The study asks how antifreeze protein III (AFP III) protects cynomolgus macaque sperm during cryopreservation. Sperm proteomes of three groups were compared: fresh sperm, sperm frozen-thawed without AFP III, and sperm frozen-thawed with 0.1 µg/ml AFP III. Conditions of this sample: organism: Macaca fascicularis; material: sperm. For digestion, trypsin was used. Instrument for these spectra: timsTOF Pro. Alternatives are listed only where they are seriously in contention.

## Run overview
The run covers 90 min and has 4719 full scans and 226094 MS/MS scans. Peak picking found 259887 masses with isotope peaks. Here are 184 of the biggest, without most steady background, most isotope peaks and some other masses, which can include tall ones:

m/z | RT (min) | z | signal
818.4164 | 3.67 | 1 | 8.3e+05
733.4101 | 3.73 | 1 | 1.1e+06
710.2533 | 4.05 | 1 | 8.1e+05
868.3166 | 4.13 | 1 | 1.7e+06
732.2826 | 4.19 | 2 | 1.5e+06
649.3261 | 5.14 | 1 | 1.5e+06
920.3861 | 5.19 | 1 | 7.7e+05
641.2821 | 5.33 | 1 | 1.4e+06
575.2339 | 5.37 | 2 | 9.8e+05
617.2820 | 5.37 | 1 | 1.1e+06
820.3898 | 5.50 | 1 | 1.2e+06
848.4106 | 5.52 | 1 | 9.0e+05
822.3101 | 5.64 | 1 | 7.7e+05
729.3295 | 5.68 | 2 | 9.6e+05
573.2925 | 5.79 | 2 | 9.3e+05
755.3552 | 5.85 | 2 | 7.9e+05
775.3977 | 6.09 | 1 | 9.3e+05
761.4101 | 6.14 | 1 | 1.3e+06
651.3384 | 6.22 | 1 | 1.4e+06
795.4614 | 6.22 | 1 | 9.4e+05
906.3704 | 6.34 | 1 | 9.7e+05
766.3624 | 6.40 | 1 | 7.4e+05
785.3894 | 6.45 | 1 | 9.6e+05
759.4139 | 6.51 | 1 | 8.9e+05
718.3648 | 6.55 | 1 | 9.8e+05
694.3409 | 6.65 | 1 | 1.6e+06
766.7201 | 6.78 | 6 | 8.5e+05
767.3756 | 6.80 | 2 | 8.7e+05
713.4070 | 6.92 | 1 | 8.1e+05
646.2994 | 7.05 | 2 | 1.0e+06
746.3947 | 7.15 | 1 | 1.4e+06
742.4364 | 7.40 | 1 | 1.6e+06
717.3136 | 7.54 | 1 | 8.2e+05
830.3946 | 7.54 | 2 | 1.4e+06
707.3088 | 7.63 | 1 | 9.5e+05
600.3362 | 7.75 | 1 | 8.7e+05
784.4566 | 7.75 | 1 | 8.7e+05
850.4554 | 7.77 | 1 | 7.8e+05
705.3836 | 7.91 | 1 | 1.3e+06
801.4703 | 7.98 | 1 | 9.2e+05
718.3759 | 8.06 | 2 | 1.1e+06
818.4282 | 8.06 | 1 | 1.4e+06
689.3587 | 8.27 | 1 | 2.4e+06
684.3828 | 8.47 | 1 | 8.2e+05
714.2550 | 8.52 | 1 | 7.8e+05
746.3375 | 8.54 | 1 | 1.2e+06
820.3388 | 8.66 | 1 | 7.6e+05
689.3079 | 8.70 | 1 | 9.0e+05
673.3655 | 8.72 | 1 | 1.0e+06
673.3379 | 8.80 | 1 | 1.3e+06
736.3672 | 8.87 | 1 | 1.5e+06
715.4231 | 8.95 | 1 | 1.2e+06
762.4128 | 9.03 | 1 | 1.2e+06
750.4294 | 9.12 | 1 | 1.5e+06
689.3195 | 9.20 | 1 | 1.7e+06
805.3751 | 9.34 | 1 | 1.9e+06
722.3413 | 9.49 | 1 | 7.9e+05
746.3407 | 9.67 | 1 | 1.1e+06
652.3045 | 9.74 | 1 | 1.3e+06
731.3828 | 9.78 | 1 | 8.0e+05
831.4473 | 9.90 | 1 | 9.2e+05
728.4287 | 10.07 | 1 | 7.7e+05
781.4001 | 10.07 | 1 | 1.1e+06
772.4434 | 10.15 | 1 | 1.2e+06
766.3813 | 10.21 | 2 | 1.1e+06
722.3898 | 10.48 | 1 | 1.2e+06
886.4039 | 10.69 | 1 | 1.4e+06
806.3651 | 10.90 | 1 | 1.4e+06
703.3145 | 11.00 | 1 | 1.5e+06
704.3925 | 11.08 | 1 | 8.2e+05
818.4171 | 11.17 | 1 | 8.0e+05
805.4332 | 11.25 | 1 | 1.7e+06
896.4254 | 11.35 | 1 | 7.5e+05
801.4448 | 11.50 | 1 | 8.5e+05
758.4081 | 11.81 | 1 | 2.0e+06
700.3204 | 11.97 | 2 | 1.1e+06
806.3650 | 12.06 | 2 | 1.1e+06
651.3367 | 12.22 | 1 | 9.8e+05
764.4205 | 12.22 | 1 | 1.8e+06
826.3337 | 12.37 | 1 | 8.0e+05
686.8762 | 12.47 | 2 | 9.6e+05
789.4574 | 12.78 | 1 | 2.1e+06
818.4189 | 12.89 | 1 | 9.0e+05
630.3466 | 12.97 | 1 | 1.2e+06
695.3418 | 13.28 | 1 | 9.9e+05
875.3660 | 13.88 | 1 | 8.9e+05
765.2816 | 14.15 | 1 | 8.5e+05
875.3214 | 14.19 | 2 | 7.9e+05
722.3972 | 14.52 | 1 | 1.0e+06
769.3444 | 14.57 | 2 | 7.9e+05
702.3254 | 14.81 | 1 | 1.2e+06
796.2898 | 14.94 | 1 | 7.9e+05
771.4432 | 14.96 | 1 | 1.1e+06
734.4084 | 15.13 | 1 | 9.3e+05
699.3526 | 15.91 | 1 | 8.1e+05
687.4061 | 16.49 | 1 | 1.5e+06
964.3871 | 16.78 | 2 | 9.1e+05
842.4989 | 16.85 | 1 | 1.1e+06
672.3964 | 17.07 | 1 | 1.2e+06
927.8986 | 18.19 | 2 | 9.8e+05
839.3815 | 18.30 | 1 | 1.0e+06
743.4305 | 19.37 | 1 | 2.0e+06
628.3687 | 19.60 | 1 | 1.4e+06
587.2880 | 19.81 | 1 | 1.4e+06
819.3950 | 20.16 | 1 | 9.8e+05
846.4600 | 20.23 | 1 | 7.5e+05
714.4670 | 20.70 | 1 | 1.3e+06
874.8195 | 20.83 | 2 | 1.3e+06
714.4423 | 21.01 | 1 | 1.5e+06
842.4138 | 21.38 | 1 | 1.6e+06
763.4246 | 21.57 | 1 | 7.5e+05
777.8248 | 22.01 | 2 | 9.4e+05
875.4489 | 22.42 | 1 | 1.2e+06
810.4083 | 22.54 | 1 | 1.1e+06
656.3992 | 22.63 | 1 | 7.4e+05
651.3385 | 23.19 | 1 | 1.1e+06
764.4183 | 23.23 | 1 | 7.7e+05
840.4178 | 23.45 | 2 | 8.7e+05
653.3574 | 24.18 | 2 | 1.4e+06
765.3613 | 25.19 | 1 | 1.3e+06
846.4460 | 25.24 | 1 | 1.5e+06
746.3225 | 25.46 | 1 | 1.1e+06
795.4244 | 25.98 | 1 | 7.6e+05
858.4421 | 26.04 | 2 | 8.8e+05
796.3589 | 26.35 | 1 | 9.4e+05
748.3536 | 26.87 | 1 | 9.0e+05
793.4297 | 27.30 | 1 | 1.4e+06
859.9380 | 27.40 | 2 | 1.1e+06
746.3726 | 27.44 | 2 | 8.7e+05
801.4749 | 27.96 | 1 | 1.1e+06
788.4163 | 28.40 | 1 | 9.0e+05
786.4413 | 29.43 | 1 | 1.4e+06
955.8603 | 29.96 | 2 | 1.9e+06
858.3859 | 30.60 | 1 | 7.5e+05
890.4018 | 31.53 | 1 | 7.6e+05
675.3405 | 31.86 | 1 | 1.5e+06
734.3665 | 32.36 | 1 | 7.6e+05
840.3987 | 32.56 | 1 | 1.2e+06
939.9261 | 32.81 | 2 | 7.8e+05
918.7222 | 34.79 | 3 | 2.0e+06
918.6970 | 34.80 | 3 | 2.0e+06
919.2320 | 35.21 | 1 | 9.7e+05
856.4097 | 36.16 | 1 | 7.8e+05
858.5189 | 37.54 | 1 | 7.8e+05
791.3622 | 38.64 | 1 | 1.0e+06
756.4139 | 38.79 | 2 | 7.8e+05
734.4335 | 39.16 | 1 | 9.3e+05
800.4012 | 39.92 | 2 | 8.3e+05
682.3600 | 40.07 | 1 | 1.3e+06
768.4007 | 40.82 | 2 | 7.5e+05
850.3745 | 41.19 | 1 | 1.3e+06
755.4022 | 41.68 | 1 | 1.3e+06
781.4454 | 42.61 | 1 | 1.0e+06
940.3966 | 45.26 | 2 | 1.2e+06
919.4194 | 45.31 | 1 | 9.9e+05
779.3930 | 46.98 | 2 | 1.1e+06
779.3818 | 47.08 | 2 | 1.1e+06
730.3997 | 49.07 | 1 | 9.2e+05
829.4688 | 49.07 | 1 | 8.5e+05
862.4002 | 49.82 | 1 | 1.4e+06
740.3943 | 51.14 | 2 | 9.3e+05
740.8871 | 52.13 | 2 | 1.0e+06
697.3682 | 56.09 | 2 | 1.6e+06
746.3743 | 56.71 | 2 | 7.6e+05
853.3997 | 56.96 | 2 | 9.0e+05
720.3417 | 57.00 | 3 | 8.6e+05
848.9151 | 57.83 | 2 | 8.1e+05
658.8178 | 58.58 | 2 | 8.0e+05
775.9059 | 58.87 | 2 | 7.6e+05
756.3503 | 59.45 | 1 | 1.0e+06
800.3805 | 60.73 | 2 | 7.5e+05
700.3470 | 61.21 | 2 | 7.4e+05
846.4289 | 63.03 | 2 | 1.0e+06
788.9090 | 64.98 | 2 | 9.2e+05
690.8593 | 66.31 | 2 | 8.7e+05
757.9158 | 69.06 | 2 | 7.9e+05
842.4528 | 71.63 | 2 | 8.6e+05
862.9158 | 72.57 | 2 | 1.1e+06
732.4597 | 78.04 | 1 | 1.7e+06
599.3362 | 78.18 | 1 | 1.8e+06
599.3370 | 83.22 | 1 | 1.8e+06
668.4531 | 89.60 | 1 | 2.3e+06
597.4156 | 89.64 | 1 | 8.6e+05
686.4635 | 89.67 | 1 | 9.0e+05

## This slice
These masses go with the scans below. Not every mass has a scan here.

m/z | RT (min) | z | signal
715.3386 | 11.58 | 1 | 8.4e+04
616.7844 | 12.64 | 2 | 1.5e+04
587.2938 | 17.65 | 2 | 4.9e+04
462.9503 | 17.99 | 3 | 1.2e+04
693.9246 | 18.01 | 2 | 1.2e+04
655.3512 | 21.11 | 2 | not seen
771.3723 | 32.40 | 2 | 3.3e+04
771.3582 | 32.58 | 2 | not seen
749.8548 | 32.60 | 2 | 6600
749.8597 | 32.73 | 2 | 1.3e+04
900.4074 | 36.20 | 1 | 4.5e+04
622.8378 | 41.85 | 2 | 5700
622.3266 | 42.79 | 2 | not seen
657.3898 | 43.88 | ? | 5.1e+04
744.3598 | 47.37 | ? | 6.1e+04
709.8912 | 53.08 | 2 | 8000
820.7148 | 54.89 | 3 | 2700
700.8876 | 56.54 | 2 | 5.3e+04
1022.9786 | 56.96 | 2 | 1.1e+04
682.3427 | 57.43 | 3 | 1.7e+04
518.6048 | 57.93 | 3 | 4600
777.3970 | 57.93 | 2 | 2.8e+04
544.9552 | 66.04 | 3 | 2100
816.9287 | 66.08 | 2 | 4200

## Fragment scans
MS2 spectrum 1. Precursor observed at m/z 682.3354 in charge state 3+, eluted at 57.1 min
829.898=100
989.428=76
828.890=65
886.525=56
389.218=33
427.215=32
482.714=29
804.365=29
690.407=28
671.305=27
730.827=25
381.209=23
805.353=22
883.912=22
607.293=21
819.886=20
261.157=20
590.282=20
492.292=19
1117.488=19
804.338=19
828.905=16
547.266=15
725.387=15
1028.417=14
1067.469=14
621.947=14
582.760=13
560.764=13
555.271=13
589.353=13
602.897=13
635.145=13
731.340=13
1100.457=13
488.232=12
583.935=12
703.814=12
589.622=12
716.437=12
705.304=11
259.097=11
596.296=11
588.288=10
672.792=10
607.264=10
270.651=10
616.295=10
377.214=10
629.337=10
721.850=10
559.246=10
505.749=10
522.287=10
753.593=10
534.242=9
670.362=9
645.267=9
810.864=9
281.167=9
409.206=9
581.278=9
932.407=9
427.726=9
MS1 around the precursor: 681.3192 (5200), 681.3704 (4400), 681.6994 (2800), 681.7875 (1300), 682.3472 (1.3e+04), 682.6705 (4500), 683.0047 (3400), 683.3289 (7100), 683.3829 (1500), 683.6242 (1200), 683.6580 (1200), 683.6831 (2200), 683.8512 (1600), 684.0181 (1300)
Rank 1: LFQPVTELQGQTDFEHR [near certain]
Annotated peaks:
261.157  b2+
389.218  b3+
427.215  int(PVTE)
559.246  y9++
588.288  y4+
607.293  y10-NH3++
671.305  y11-H2O++
721.850  y12-H2O++
730.827  y12++
804.365  y6+
819.886  y14-H2O++
828.905  y14++
883.912  y15-H2O++
932.407  y7+
989.428  y8+
1100.457  y9-NH3+
1117.488  y9+

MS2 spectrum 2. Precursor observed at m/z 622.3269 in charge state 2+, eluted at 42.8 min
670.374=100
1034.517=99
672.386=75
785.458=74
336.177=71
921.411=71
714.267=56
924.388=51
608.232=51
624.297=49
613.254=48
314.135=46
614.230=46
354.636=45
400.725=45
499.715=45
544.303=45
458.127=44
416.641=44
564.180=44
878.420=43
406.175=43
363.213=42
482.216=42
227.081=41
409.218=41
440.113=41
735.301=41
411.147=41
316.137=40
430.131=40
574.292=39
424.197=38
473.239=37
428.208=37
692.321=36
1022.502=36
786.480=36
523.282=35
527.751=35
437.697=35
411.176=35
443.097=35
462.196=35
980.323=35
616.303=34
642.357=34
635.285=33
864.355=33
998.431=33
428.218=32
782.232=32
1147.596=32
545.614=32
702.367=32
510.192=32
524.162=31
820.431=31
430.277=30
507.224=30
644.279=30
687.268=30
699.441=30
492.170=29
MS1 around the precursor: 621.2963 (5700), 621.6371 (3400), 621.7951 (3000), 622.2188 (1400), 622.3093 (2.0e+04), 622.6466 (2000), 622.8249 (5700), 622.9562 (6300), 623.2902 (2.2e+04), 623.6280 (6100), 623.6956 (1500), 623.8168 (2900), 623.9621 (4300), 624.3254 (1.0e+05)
Rank 1: no peptide assigned

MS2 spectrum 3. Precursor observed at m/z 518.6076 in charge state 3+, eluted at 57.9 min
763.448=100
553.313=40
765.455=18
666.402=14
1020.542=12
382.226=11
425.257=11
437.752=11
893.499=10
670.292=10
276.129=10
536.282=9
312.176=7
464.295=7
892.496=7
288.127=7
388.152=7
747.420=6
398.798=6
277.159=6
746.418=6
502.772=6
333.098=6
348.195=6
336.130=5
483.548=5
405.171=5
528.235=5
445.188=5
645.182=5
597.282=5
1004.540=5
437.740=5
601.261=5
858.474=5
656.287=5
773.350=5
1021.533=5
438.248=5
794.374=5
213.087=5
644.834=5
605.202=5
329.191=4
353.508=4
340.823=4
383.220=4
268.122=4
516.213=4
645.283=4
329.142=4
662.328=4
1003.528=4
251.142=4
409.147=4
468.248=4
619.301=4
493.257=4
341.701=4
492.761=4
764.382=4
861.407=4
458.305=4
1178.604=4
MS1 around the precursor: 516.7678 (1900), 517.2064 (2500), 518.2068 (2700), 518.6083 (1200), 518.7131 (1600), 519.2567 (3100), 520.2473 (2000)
Rank 1: WTVFQEPIQLHR [near certain]
Annotated peaks:
276.129  int(FQ)
277.159  y4++
288.127  b2+
312.176  y2+
382.226  y6++
405.171  int(FQE)
425.257  y3+
437.752  y7-H2O++
438.248  y7-NH3++
536.282  y4-NH3+
553.313  y4+
645.283  b5-NH3+
662.328  b5+
666.402  y5+
746.418  y6-NH3+
763.448  y6+
773.350  b6-H2O+
892.496  y7+
1003.528  y8-NH3+
1004.540  y8-NH3+ M+1
1020.542  y8+

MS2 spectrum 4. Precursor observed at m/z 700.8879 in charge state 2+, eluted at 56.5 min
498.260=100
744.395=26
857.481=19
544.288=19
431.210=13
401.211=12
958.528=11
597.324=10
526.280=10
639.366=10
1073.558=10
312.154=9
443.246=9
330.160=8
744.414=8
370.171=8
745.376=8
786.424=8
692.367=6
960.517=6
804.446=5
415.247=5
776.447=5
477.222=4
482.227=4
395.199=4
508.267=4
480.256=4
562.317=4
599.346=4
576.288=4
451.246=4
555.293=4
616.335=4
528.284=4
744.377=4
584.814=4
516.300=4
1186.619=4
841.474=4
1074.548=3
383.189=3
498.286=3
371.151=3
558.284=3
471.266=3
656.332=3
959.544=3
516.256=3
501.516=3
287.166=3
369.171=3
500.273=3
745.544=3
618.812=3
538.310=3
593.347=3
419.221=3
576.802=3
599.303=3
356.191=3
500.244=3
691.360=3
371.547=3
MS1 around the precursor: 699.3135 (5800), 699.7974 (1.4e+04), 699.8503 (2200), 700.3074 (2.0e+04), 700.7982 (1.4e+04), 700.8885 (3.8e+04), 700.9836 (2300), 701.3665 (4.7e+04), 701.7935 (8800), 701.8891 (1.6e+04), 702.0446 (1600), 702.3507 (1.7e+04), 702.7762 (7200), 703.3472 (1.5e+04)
Rank 1: LTLDTIFVPNT[-18.0106]GK [very likely]
Annotated peaks:
287.166  y3+
312.154  int(TLD-H2O)
330.160  int(TLD)
401.211  y4+
431.210  int(TLDT)
443.246  b4+
480.256  y5-H2O+
498.260  y5+
516.300  a5+
526.280  b5-H2O+
528.284  y10-H2O++
544.288  b5+
584.814  y11-H2O++
597.324  y6+
639.366  b6-H2O+
692.367  prec-NH3++
744.395  y7+
776.447  a7+
786.424  b7-H2O+
804.446  b7+
857.481  y8+
958.528  y9+
1073.558  y10+
1186.619  y11+

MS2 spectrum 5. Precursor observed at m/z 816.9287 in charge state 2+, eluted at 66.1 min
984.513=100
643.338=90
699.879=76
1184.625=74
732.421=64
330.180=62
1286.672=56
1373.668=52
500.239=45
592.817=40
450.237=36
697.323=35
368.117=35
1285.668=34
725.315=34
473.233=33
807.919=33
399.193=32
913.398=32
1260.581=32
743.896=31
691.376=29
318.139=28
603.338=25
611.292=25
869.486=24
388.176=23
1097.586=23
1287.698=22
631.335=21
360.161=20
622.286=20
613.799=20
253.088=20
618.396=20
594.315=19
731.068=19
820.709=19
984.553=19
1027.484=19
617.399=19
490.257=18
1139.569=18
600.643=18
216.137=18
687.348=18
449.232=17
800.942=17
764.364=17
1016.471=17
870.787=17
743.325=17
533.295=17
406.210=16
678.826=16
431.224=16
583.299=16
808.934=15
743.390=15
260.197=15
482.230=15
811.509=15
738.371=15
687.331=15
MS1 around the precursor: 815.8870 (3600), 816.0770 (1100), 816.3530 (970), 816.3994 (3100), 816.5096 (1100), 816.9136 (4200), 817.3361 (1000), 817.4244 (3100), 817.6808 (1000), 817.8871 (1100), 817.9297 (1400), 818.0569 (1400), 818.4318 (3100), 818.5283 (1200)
Rank 1: FSITSIDHDLMLIK [near certain]
Annotated peaks:
260.197  y2+
330.180  b3-H2O+
368.117  int(DHD)
431.224  b4-H2O+
449.232  b4+
592.817  y10++
617.399  y5+
631.335  b6-H2O+
643.338  y11++
687.348  b12++
691.376  y12-NH3++
699.879  y12++
732.421  y6+
743.390  y13++
764.364  b7+
807.919  prec-H2O++
869.486  y7+
984.513  y8+
1016.471  b9+
1097.586  y9+
1184.625  y10+
1260.581  b11+
1285.668  y11+
1373.668  b12+

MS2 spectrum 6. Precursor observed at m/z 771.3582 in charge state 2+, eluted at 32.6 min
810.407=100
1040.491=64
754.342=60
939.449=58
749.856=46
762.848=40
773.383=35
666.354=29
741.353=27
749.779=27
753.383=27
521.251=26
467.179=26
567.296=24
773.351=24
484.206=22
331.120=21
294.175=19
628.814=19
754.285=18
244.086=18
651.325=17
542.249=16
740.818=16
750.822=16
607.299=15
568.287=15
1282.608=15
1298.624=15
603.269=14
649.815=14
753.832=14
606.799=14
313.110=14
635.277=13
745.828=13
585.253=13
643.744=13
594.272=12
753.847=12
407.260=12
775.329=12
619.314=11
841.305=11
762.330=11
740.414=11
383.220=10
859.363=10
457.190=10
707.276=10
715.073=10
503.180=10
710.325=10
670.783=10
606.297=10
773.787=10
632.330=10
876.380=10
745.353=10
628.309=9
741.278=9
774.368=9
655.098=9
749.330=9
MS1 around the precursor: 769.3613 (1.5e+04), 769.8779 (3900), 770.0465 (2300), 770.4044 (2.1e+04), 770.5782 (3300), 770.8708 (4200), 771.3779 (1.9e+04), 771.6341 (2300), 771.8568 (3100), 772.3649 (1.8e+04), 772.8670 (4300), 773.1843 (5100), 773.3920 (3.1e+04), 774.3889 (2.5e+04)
Rank 1: unidentified

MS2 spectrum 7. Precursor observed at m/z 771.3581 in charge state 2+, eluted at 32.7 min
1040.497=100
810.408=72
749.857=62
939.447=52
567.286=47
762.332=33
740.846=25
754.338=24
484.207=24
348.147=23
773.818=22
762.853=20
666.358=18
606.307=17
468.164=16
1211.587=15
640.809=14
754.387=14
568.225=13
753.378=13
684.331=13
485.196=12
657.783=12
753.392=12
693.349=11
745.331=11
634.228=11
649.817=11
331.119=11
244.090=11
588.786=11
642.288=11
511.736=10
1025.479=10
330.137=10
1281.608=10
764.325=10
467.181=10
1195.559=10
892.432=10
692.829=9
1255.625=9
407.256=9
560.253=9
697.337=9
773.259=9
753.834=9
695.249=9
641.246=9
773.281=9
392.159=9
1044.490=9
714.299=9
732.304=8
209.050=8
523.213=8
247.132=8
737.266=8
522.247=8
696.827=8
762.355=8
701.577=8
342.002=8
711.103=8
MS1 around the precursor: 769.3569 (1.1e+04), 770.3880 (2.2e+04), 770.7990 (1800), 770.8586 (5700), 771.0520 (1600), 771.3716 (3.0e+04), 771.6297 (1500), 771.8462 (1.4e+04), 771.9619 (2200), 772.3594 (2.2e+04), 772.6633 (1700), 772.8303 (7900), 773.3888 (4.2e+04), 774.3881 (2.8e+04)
Rank 1: DQSK[+43.0058]TEGSVC[+57.0215]LFK [very likely]
Annotated peaks:
244.090  b2+
331.119  b3+
407.256  y3+
484.207  b4-H2O+
485.196  b4-NH3+
567.286  y4+
568.225  b10++
606.307  y10++
640.809  y11-H2O++
649.817  y11++
666.358  y5+
714.299  b6-H2O+
732.304  b6+
753.392  y6+
762.355  prec-H2O++
762.853  prec-NH3++
810.408  y7+
939.447  y8+
1040.497  y9+
1211.587  y10+
1281.608  y11-NH3+

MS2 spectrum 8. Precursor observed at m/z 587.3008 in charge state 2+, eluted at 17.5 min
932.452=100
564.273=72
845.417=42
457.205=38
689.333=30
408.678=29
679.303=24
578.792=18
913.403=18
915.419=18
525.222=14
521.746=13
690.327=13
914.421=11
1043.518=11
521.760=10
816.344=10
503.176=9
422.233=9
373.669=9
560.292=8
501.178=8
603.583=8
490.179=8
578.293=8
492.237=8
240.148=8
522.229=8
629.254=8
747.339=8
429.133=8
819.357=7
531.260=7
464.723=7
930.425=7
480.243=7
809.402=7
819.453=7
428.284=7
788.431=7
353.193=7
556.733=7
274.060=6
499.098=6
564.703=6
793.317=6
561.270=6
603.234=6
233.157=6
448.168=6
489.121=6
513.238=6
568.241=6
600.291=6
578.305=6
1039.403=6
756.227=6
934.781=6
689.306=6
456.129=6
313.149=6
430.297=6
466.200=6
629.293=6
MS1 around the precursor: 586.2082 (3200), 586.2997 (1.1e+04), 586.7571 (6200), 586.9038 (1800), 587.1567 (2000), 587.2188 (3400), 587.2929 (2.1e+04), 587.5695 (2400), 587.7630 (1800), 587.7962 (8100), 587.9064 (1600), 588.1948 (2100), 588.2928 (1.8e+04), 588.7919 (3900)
Rank 1: LQSGVEC[+57.0215]RPK [toss-up]
Annotated peaks:
457.205  b8-NH3++
521.760  y9-H2O++
560.292  y4+
578.305  prec-H2O++
578.792  prec-NH3++
689.333  y5+
845.417  y7+
913.403  b8-NH3+
915.419  y8-NH3+
932.452  y8+

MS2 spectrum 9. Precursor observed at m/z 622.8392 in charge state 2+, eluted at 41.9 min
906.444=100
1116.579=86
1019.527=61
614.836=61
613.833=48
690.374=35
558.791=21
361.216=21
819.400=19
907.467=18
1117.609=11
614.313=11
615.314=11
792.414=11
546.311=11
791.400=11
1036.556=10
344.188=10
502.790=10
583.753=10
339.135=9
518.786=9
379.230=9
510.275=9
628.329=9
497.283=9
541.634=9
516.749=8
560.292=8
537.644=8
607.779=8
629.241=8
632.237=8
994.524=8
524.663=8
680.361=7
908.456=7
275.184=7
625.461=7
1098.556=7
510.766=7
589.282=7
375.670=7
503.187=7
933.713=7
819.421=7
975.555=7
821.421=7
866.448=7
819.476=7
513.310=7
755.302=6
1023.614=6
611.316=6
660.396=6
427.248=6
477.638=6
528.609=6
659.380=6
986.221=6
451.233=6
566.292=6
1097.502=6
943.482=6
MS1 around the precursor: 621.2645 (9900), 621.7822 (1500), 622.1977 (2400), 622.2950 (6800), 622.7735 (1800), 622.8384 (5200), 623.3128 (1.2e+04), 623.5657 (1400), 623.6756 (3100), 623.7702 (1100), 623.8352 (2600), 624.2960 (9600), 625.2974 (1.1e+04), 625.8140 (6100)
Rank 1: KPISESLESVR [near certain]
Annotated peaks:
344.188  y3-NH3+
361.216  y3+
558.791  y10++
613.833  prec-H2O++
690.374  y6+
819.421  y7+
866.448  b8-H2O+
906.444  y8+
1019.527  y9+
1098.556  y10-H2O+
1116.579  y10+

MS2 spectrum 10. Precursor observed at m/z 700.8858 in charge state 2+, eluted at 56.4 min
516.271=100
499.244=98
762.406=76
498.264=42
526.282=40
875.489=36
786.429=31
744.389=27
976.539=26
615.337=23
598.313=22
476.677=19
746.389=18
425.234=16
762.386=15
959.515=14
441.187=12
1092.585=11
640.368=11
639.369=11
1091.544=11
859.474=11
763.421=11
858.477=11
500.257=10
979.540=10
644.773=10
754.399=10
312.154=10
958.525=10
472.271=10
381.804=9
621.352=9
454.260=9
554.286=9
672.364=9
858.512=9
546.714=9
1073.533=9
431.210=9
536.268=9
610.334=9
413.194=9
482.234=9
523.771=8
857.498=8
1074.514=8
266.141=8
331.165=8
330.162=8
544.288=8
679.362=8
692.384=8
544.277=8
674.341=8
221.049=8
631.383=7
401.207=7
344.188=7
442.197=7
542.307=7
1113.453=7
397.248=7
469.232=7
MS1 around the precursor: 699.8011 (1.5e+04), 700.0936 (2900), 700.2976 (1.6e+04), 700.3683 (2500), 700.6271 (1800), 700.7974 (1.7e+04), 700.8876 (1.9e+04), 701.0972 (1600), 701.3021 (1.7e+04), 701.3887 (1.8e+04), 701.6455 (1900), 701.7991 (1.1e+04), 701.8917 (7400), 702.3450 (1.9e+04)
Rank 1: LT[-18.0106]LDTIFVPNTGK [long shot]; LTLD[-18.0106]TIFVPNTGK [long shot]
Annotated peaks for the leading candidate:
312.154  int(T[-18.0106]LD)
330.162  int(LDT)
401.207  y4-H2O+
425.234  b4+
498.264  y5-H2O+
499.244  y5-NH3+
516.271  y5+
526.282  b5+
598.313  y6-NH3+
615.337  y6+
621.352  b6-H2O+
639.369  b6+
744.389  y7-H2O+
762.406  y7+
786.429  b7+
875.489  y8+
958.525  y9-H2O+
959.515  y9-NH3+
976.539  y9+

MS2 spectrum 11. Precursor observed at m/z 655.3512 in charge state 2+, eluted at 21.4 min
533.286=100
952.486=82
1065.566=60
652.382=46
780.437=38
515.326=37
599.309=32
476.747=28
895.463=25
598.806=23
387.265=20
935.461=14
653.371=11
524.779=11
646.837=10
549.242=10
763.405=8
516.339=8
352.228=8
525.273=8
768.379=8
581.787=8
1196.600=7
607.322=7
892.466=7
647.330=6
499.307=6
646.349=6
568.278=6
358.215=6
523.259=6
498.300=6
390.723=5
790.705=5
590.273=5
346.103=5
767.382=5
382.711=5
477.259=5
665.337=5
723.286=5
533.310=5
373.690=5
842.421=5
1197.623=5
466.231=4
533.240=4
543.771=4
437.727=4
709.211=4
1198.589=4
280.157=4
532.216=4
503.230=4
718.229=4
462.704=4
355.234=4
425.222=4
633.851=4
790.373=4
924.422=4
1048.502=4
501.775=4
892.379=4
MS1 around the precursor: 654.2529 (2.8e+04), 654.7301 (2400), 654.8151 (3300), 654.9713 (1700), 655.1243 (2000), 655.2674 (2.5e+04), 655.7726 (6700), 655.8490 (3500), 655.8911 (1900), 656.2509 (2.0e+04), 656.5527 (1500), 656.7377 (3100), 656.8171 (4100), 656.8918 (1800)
Rank 1: LMLGDQHQLVR [near certain]
Annotated peaks:
358.215  b3+
387.265  y3+
390.723  y6++
476.747  y8++
498.300  y4-NH3+
515.326  y4+
524.779  y9-NH3++
533.286  y9++
598.806  y10++
599.309  y10++ M+1
646.349  prec-H2O++
646.837  prec-NH3++
652.382  y5+
763.405  y6-NH3+
780.437  y6+
895.463  y7+
935.461  y8-NH3+
952.486  y8+
1065.566  y9+
1196.600  y10+

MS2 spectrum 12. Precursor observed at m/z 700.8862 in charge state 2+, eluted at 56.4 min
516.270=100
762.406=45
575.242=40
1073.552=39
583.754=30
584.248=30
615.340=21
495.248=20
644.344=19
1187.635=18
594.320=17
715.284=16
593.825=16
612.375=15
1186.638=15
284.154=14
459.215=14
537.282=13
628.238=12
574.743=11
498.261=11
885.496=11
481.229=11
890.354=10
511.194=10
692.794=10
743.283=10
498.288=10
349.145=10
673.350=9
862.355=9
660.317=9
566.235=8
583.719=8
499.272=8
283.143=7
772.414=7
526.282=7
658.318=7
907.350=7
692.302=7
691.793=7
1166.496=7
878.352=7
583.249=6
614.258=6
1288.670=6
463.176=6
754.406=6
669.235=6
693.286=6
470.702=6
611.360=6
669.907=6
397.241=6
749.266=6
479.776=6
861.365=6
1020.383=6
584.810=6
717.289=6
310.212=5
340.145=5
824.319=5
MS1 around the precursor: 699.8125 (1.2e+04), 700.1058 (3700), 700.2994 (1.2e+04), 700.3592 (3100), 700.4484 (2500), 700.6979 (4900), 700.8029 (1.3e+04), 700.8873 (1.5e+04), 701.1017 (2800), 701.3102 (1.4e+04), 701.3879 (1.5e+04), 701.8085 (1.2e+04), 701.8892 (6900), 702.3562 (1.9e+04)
Rank 1: LTLDT[-18.0106]IFVPNTGK [toss-up]; LTLD[-18.0106]TIFVPNTGK [long shot]
Annotated peaks for the leading candidate:
310.212  b3-H2O+
479.776  y9++
498.261  y5-H2O+
498.288  a5+
516.270  y5+
526.282  b5+
537.282  y10++
584.810  y11-H2O++
593.825  y11++
594.320  y11++ M+1
615.340  y6+
644.344  y12++
762.406  y7+
885.496  b8+
1073.552  y10+
1186.638  y11+
1187.635  y11+ M+1

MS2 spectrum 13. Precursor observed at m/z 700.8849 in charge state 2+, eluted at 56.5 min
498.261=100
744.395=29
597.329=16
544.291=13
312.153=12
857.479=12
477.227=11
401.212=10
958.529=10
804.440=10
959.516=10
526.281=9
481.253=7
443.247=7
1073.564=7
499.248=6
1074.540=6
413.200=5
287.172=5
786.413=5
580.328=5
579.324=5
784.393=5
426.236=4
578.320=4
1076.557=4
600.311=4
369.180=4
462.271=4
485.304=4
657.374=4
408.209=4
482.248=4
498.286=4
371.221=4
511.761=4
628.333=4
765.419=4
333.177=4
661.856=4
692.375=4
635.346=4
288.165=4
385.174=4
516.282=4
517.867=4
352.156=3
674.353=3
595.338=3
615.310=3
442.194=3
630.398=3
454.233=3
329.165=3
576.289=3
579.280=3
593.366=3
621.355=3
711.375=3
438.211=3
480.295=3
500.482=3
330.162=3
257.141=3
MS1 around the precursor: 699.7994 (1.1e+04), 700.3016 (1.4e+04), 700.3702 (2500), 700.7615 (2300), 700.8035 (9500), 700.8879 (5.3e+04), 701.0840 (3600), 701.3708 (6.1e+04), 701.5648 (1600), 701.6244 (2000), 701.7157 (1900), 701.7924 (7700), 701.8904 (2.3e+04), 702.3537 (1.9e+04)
The same precursor as scan 4 and at about the same time. Recurring here: that scan's y3+, y4+, y5+, y6+, y7+, y8+, y9+ and y10+.
Rank 1: LTLDTIFVPNT[-18.0106]GK [very likely]
Annotated peaks:
287.172  y3+
312.153  int(TLD-H2O)
330.162  int(TLD)
352.156  int(PNT[-18.0106]G)
401.212  y4+
443.247  b4+
477.227  int(DTIF)
498.261  y5+
526.281  b5-H2O+
544.291  b5+
579.324  y6-H2O+
597.329  y6+
635.346  y12-H2O++
657.374  b6+
692.375  prec-NH3++
744.395  y7+
804.440  b7+
857.479  y8+
958.529  y9+
1073.564  y10+

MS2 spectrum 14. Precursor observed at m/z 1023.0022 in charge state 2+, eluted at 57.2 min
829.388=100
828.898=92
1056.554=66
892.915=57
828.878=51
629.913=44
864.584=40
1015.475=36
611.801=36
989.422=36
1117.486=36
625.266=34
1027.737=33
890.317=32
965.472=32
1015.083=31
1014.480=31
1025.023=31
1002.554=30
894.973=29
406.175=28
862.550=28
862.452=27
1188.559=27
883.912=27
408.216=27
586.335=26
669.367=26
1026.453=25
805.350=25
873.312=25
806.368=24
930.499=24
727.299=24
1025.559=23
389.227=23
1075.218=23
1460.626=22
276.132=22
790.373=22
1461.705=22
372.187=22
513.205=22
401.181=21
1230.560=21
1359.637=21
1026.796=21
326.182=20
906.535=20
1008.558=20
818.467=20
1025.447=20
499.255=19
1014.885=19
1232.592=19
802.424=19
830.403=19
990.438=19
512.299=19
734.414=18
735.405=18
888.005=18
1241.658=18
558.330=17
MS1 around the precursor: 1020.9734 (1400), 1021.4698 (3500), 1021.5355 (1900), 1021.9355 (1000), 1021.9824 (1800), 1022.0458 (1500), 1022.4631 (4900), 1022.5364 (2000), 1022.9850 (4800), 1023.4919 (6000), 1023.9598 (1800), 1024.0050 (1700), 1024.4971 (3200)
Rank 1: LFQPVTELQGQTDFEHR [toss-up]
Annotated peaks:
372.187  b3-NH3+
669.367  b6-NH3+
828.898  y14++
883.912  y15-H2O++
892.915  y15++
989.422  y8+
1014.480  prec-NH3++
1056.554  b9+
1117.486  y9+
1230.560  y10+
1241.658  b11+
1359.637  y11+

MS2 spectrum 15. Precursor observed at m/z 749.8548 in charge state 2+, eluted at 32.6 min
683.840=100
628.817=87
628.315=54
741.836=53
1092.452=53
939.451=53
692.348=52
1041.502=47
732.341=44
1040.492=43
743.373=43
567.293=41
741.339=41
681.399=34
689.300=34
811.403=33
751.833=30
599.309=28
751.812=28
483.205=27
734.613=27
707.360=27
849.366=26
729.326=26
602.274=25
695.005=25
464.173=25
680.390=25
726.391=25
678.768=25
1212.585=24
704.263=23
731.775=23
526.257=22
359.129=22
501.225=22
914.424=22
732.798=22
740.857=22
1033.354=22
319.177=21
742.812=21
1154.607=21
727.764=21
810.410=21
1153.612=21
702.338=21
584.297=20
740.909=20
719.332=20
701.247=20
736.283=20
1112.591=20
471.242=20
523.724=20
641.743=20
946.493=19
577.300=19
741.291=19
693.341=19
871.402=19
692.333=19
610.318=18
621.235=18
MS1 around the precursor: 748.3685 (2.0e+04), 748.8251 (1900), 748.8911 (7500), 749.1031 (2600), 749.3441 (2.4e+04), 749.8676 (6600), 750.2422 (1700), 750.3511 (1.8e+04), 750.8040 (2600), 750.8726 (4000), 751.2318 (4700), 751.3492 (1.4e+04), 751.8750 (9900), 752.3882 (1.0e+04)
Against scan 7, the neutral mass is about 43.01 Da lighter. Recurring here: scan 7's y4+, y7+, y8+ and y9+. Shifted by that mass, divided by the ion's charge: scan 7's b6+ to 689.300, y11++ to 628.315.
Rank 1: DQSKTEGSVC[+57.0215]LFK [near certain]
Annotated peaks:
567.293  y4+
628.315  y11++
683.840  y12-NH3++
689.300  b6+
692.348  y12++
740.857  prec-H2O++
741.339  prec-NH3++
741.836  prec-NH3++ M+1
810.410  y7+
914.424  b9-H2O+
939.451  y8+
1040.492  y9+
1041.502  y9+ M+1
1092.452  b10+

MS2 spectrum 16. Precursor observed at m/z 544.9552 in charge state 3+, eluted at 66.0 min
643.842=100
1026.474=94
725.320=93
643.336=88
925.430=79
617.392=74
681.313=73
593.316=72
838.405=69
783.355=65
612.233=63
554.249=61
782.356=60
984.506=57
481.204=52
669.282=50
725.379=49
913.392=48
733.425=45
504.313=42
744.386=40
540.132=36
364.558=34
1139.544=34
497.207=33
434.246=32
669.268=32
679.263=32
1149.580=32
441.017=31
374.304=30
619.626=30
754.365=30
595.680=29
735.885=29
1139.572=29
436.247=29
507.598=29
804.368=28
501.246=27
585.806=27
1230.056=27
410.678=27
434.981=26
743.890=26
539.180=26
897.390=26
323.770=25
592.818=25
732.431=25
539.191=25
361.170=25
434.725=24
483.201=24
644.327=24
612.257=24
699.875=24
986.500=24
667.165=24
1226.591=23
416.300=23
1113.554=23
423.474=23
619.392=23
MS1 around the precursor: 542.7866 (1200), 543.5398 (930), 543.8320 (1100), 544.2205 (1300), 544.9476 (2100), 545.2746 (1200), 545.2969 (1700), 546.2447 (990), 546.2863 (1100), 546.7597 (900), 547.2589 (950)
Same neutral mass as scan 5, at another charge and at about the same time. Shared peaks include that scan's y5+, y6+, y8+, y10++, y11++ and y12++.
Rank 1: FSITSIDHDLMLIK [very likely]
Annotated peaks:
504.313  y4+
592.818  y10++
617.392  y5+
643.336  y11++
643.842  y11++ M+1
699.875  y12++
732.431  y6+
743.890  b13++
744.386  b13++ M+1
984.506  y8+

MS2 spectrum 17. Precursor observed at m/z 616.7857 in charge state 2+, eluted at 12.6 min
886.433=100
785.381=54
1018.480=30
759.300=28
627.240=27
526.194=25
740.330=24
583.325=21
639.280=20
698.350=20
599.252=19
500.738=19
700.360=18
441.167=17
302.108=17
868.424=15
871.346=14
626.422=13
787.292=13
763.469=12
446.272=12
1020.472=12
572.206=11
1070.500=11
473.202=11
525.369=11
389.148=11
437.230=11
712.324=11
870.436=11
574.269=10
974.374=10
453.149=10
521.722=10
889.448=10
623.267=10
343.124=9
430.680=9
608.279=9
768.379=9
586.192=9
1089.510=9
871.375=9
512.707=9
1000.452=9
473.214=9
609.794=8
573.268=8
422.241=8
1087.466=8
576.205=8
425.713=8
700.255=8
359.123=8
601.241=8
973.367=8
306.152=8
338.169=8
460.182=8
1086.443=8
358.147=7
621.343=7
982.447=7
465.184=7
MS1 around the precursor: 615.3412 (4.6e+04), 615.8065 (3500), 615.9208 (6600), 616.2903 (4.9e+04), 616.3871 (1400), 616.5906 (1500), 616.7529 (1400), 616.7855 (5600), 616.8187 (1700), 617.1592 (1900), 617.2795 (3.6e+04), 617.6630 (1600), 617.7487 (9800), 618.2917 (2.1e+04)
Rank 1: SGAMTSDHWIK [near certain]
Annotated peaks:
441.167  int(TSDH)
446.272  y3+
526.194  int(SDHW)
573.268  y10++
583.325  y4+
698.350  y5+
759.300  a8+
785.381  y6+
787.292  b8+
868.424  y7-H2O+
886.433  y7+
973.367  b9+
1000.452  y8-NH3+
1070.500  y9-H2O+
1086.443  b10+

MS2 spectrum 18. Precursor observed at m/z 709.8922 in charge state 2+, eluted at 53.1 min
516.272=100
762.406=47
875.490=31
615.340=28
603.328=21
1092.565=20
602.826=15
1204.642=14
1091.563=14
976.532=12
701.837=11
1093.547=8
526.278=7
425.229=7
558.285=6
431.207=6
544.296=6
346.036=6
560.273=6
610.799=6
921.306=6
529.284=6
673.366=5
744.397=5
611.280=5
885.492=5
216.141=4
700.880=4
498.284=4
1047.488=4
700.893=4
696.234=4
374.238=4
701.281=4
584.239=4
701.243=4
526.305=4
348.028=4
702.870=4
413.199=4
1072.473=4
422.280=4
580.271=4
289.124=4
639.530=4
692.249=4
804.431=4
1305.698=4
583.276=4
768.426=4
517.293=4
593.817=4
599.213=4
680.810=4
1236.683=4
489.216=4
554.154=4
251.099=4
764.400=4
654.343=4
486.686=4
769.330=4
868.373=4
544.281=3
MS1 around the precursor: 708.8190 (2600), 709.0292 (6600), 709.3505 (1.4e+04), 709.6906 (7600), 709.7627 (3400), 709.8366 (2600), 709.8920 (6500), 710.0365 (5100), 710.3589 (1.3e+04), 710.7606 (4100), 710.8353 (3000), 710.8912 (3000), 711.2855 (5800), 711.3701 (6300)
Compared with scan 4, this peptide measures about 18.01 Da heavier. Shared peaks include scan 4's b5+. Shifted by that mass: scan 4's y5+ to 516.272, y6+ to 615.340, y7+ to 762.406, y8+ to 875.490, y9+ to 976.532.
Rank 1: LTLDTIFVPNTGK [near certain]
Annotated peaks:
431.207  int(TLDT)
516.272  y5+
526.278  b5-H2O+
544.296  b5+
593.817  y11-H2O++
602.826  y11++
603.328  y11++ M+1
615.340  y6+
700.893  prec-H2O++
744.397  y7-H2O+
762.406  y7+
875.490  y8+
885.492  b8-H2O+
976.532  y9+
1091.563  y10+
1204.642  y11+
1305.698  y12+

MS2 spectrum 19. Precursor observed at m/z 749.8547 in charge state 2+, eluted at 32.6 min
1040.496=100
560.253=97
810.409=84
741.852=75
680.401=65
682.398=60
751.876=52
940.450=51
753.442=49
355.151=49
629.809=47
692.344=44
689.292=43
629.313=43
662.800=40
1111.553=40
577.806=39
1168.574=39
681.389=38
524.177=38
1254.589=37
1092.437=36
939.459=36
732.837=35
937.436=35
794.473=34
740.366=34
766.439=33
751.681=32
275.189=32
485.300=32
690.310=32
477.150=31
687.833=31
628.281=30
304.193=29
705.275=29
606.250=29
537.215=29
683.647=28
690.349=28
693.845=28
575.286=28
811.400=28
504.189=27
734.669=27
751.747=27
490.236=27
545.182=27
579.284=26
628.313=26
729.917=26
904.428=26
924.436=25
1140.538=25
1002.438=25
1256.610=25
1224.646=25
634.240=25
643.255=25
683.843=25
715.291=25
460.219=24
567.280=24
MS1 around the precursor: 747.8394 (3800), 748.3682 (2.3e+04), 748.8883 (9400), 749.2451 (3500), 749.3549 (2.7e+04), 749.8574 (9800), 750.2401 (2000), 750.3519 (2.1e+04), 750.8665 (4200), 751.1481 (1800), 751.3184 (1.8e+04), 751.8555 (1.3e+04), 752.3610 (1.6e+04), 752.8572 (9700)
The same precursor as scan 15 and at about the same time. Shared peaks include that scan's b10+, y7+, y8+, y9+, y11++ and y12++.
Rank 1: DQSKTEGSVC[+57.0215]LFK [very likely]
Annotated peaks:
560.253  b5+
628.313  y11++
692.344  y12++
810.409  y7+
939.459  y8+
1040.496  y9+
1092.437  b10+

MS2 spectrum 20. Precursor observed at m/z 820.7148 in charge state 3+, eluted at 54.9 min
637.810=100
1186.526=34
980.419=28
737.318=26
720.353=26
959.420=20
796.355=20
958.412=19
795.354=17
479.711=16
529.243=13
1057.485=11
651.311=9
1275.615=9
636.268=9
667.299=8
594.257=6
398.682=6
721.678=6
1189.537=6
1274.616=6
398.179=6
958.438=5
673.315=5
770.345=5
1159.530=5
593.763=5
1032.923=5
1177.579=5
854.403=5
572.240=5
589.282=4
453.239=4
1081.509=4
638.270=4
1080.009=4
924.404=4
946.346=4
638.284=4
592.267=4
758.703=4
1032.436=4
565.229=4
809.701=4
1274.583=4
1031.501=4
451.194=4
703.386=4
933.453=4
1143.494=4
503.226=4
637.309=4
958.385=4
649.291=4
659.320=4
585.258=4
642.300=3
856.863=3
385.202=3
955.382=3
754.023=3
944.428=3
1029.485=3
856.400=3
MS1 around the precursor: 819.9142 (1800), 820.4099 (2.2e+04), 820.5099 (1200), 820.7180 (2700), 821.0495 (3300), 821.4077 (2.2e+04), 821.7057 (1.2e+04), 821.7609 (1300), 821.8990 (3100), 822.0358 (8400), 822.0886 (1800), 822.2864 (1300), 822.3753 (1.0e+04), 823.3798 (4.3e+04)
Rank 1: ESVHDVQYVEPPFDDSIADIGK [very likely]
Annotated peaks:
398.179  b7++
479.711  b8++
529.243  b9++
585.258  b10-NH3++
589.282  y11++
593.763  b10++
637.810  y12++
642.300  b11++
649.291  b6-H2O+
667.299  b6+
703.386  y7+
795.354  b7+
933.453  y9+
958.438  b8+
1029.485  a9+
1057.485  b9+
1159.530  y11-H2O+
1177.579  y11+
1186.526  b10+
1274.616  y12+
Probably co-isolated: LVTSPC[+57.0215]C[+57.0215]IVTSTYGWTANM[+15.9949]ER, charge 3, m/z 821.36; its peaks: y3+ 451.194, y5+ 636.268, y6+ 737.318, y8+ 980.419

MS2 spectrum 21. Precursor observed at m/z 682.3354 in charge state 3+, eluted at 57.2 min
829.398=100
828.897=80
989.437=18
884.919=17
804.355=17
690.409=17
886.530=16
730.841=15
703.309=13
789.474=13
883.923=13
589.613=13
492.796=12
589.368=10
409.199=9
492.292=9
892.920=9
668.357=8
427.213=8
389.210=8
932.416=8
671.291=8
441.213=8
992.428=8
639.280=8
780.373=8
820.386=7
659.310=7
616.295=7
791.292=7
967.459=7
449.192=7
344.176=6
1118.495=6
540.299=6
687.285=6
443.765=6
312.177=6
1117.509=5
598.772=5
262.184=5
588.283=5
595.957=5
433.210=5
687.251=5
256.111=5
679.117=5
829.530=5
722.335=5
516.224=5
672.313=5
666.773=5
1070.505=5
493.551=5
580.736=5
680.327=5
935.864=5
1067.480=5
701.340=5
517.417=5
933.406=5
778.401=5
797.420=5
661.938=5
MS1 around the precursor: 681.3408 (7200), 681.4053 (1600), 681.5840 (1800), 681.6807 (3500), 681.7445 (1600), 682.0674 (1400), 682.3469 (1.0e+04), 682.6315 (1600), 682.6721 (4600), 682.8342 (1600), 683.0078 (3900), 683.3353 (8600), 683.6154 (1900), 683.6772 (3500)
The same precursor as scan 1 and at about the same time. Shared peaks include that scan's b3+, y4+, y6+, y7+, y8+, y9+, y12++ and y14++.
Rank 1: LFQPVTELQGQTDFEHR [near certain]
Annotated peaks:
312.177  y2+
344.176  int(TEL)
389.210  b3+
427.213  int(PVTE)
441.213  y3+
540.299  int(PVTEL)
588.283  y4+
668.357  int(PVTELQ)
680.327  y11++
703.309  y5+
722.335  y12-NH3++
730.841  y12++
780.373  y13++
797.420  b7-H2O+
804.355  y6+
820.386  y14-NH3++
828.897  y14++
829.398  y14++ M+1
883.923  y15-H2O++
892.920  y15++
932.416  y7+
989.437  y8+
1117.509  y9+

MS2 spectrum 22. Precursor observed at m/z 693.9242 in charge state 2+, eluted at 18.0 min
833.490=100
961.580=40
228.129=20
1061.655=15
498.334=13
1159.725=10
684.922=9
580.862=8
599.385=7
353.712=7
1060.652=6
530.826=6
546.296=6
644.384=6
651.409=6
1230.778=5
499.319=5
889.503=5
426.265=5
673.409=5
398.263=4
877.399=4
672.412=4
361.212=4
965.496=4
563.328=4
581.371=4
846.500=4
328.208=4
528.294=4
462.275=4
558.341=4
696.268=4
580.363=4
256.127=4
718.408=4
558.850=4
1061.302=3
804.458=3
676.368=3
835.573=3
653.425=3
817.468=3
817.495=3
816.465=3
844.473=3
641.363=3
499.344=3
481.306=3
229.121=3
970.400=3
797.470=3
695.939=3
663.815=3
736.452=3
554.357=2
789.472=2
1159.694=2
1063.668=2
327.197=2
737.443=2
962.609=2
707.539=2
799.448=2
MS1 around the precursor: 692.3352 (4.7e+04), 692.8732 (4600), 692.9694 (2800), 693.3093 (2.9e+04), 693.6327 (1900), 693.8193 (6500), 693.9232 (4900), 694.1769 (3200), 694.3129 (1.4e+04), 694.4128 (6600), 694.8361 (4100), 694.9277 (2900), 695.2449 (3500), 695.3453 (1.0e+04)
Rank 1: VQVVKPHTPLIR [near certain]
Annotated peaks:
228.129  b2+
327.197  b3+
426.265  b4+
462.275  int(VKPH)
481.306  y8++
498.334  y4+
530.826  y9++
546.296  int(PHTPL)
554.357  b5+
580.363  y10++
581.371  y5-H2O+
599.385  y5+
644.384  y11++
651.409  b6+
684.922  prec-H2O++
736.452  y6+
816.465  y7-NH3+
817.468  y7-NH3+ M+1
833.490  y7+
889.503  b8+
961.580  y8+
1060.652  y9+
1159.725  y10+

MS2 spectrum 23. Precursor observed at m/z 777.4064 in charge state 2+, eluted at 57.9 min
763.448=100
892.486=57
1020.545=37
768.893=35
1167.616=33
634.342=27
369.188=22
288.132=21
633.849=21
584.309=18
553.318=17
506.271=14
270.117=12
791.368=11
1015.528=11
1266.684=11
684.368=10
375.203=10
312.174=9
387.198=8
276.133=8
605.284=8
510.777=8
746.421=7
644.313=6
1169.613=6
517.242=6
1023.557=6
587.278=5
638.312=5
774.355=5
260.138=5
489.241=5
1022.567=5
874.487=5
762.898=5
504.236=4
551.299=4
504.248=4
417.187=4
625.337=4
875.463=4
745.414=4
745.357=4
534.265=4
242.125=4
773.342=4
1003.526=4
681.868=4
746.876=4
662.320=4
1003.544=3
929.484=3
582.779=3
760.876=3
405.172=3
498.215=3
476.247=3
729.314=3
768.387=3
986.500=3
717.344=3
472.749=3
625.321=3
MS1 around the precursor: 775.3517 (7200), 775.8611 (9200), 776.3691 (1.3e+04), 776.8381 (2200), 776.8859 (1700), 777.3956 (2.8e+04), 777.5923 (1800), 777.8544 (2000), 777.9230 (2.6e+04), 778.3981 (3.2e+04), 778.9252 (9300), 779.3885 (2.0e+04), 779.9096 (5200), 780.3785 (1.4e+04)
The same neutral mass as scan 3, at another charge and at about the same time. Shared peaks include scan 3's b2+, b5+, y2+, y4+, y6+, y7+ and y8+.
Rank 1: WTVFQEPIQLHR [near certain]
Annotated peaks:
260.138  a2+
270.117  b2-H2O+
276.133  int(FQ)
288.132  b2+
312.174  y2+
369.188  b3-H2O+
387.198  b3+
405.172  int(FQE)
476.247  int(TVFQ)
504.236  int(VFQE)
506.271  a4+
510.777  y8++
534.265  b4+
553.318  y4+
584.309  y9++
625.337  y10-NH3++
633.849  y10++
644.313  b5-H2O+
662.320  b5+
684.368  y11++
746.421  y6-NH3+
763.448  y6+
768.893  prec-NH3++
791.368  b6+
874.487  y7-H2O+
875.463  y7-NH3+
892.486  y7+
1003.526  y8-NH3+
1020.545  y8+
1167.616  y9+
1266.684  y10+

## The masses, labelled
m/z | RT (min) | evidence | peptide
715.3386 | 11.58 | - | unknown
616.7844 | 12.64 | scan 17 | SGAMTSDHWIK
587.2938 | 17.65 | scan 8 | LQSGVEC[+57.0215]RPK (only a guess)
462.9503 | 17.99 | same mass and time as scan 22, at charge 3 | VQVVKPHTPLIR
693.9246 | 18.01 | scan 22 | VQVVKPHTPLIR
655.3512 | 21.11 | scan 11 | LMLGDQHQLVR
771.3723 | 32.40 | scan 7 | DQSK[+43.0058]TEGSVC[+57.0215]LFK
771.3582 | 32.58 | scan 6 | unknown
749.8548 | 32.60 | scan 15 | DQSKTEGSVC[+57.0215]LFK
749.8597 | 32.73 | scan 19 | DQSKTEGSVC[+57.0215]LFK
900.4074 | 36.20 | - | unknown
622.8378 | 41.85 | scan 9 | KPISESLESVR
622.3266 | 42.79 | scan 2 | unknown
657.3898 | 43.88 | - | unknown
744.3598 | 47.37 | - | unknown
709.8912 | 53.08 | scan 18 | LTLDTIFVPNTGK
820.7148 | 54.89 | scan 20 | ESVHDVQYVEPPFDDSIADIGK
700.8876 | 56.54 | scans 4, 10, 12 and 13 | LTLDTIFVPNT[-18.0106]GK
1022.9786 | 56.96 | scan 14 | LFQPVTELQGQTDFEHR (only a guess)
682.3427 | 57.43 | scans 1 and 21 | LFQPVTELQGQTDFEHR
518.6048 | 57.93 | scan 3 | WTVFQEPIQLHR
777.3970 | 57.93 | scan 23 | WTVFQEPIQLHR
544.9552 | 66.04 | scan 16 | FSITSIDHDLMLIK
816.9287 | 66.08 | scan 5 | FSITSIDHDLMLIK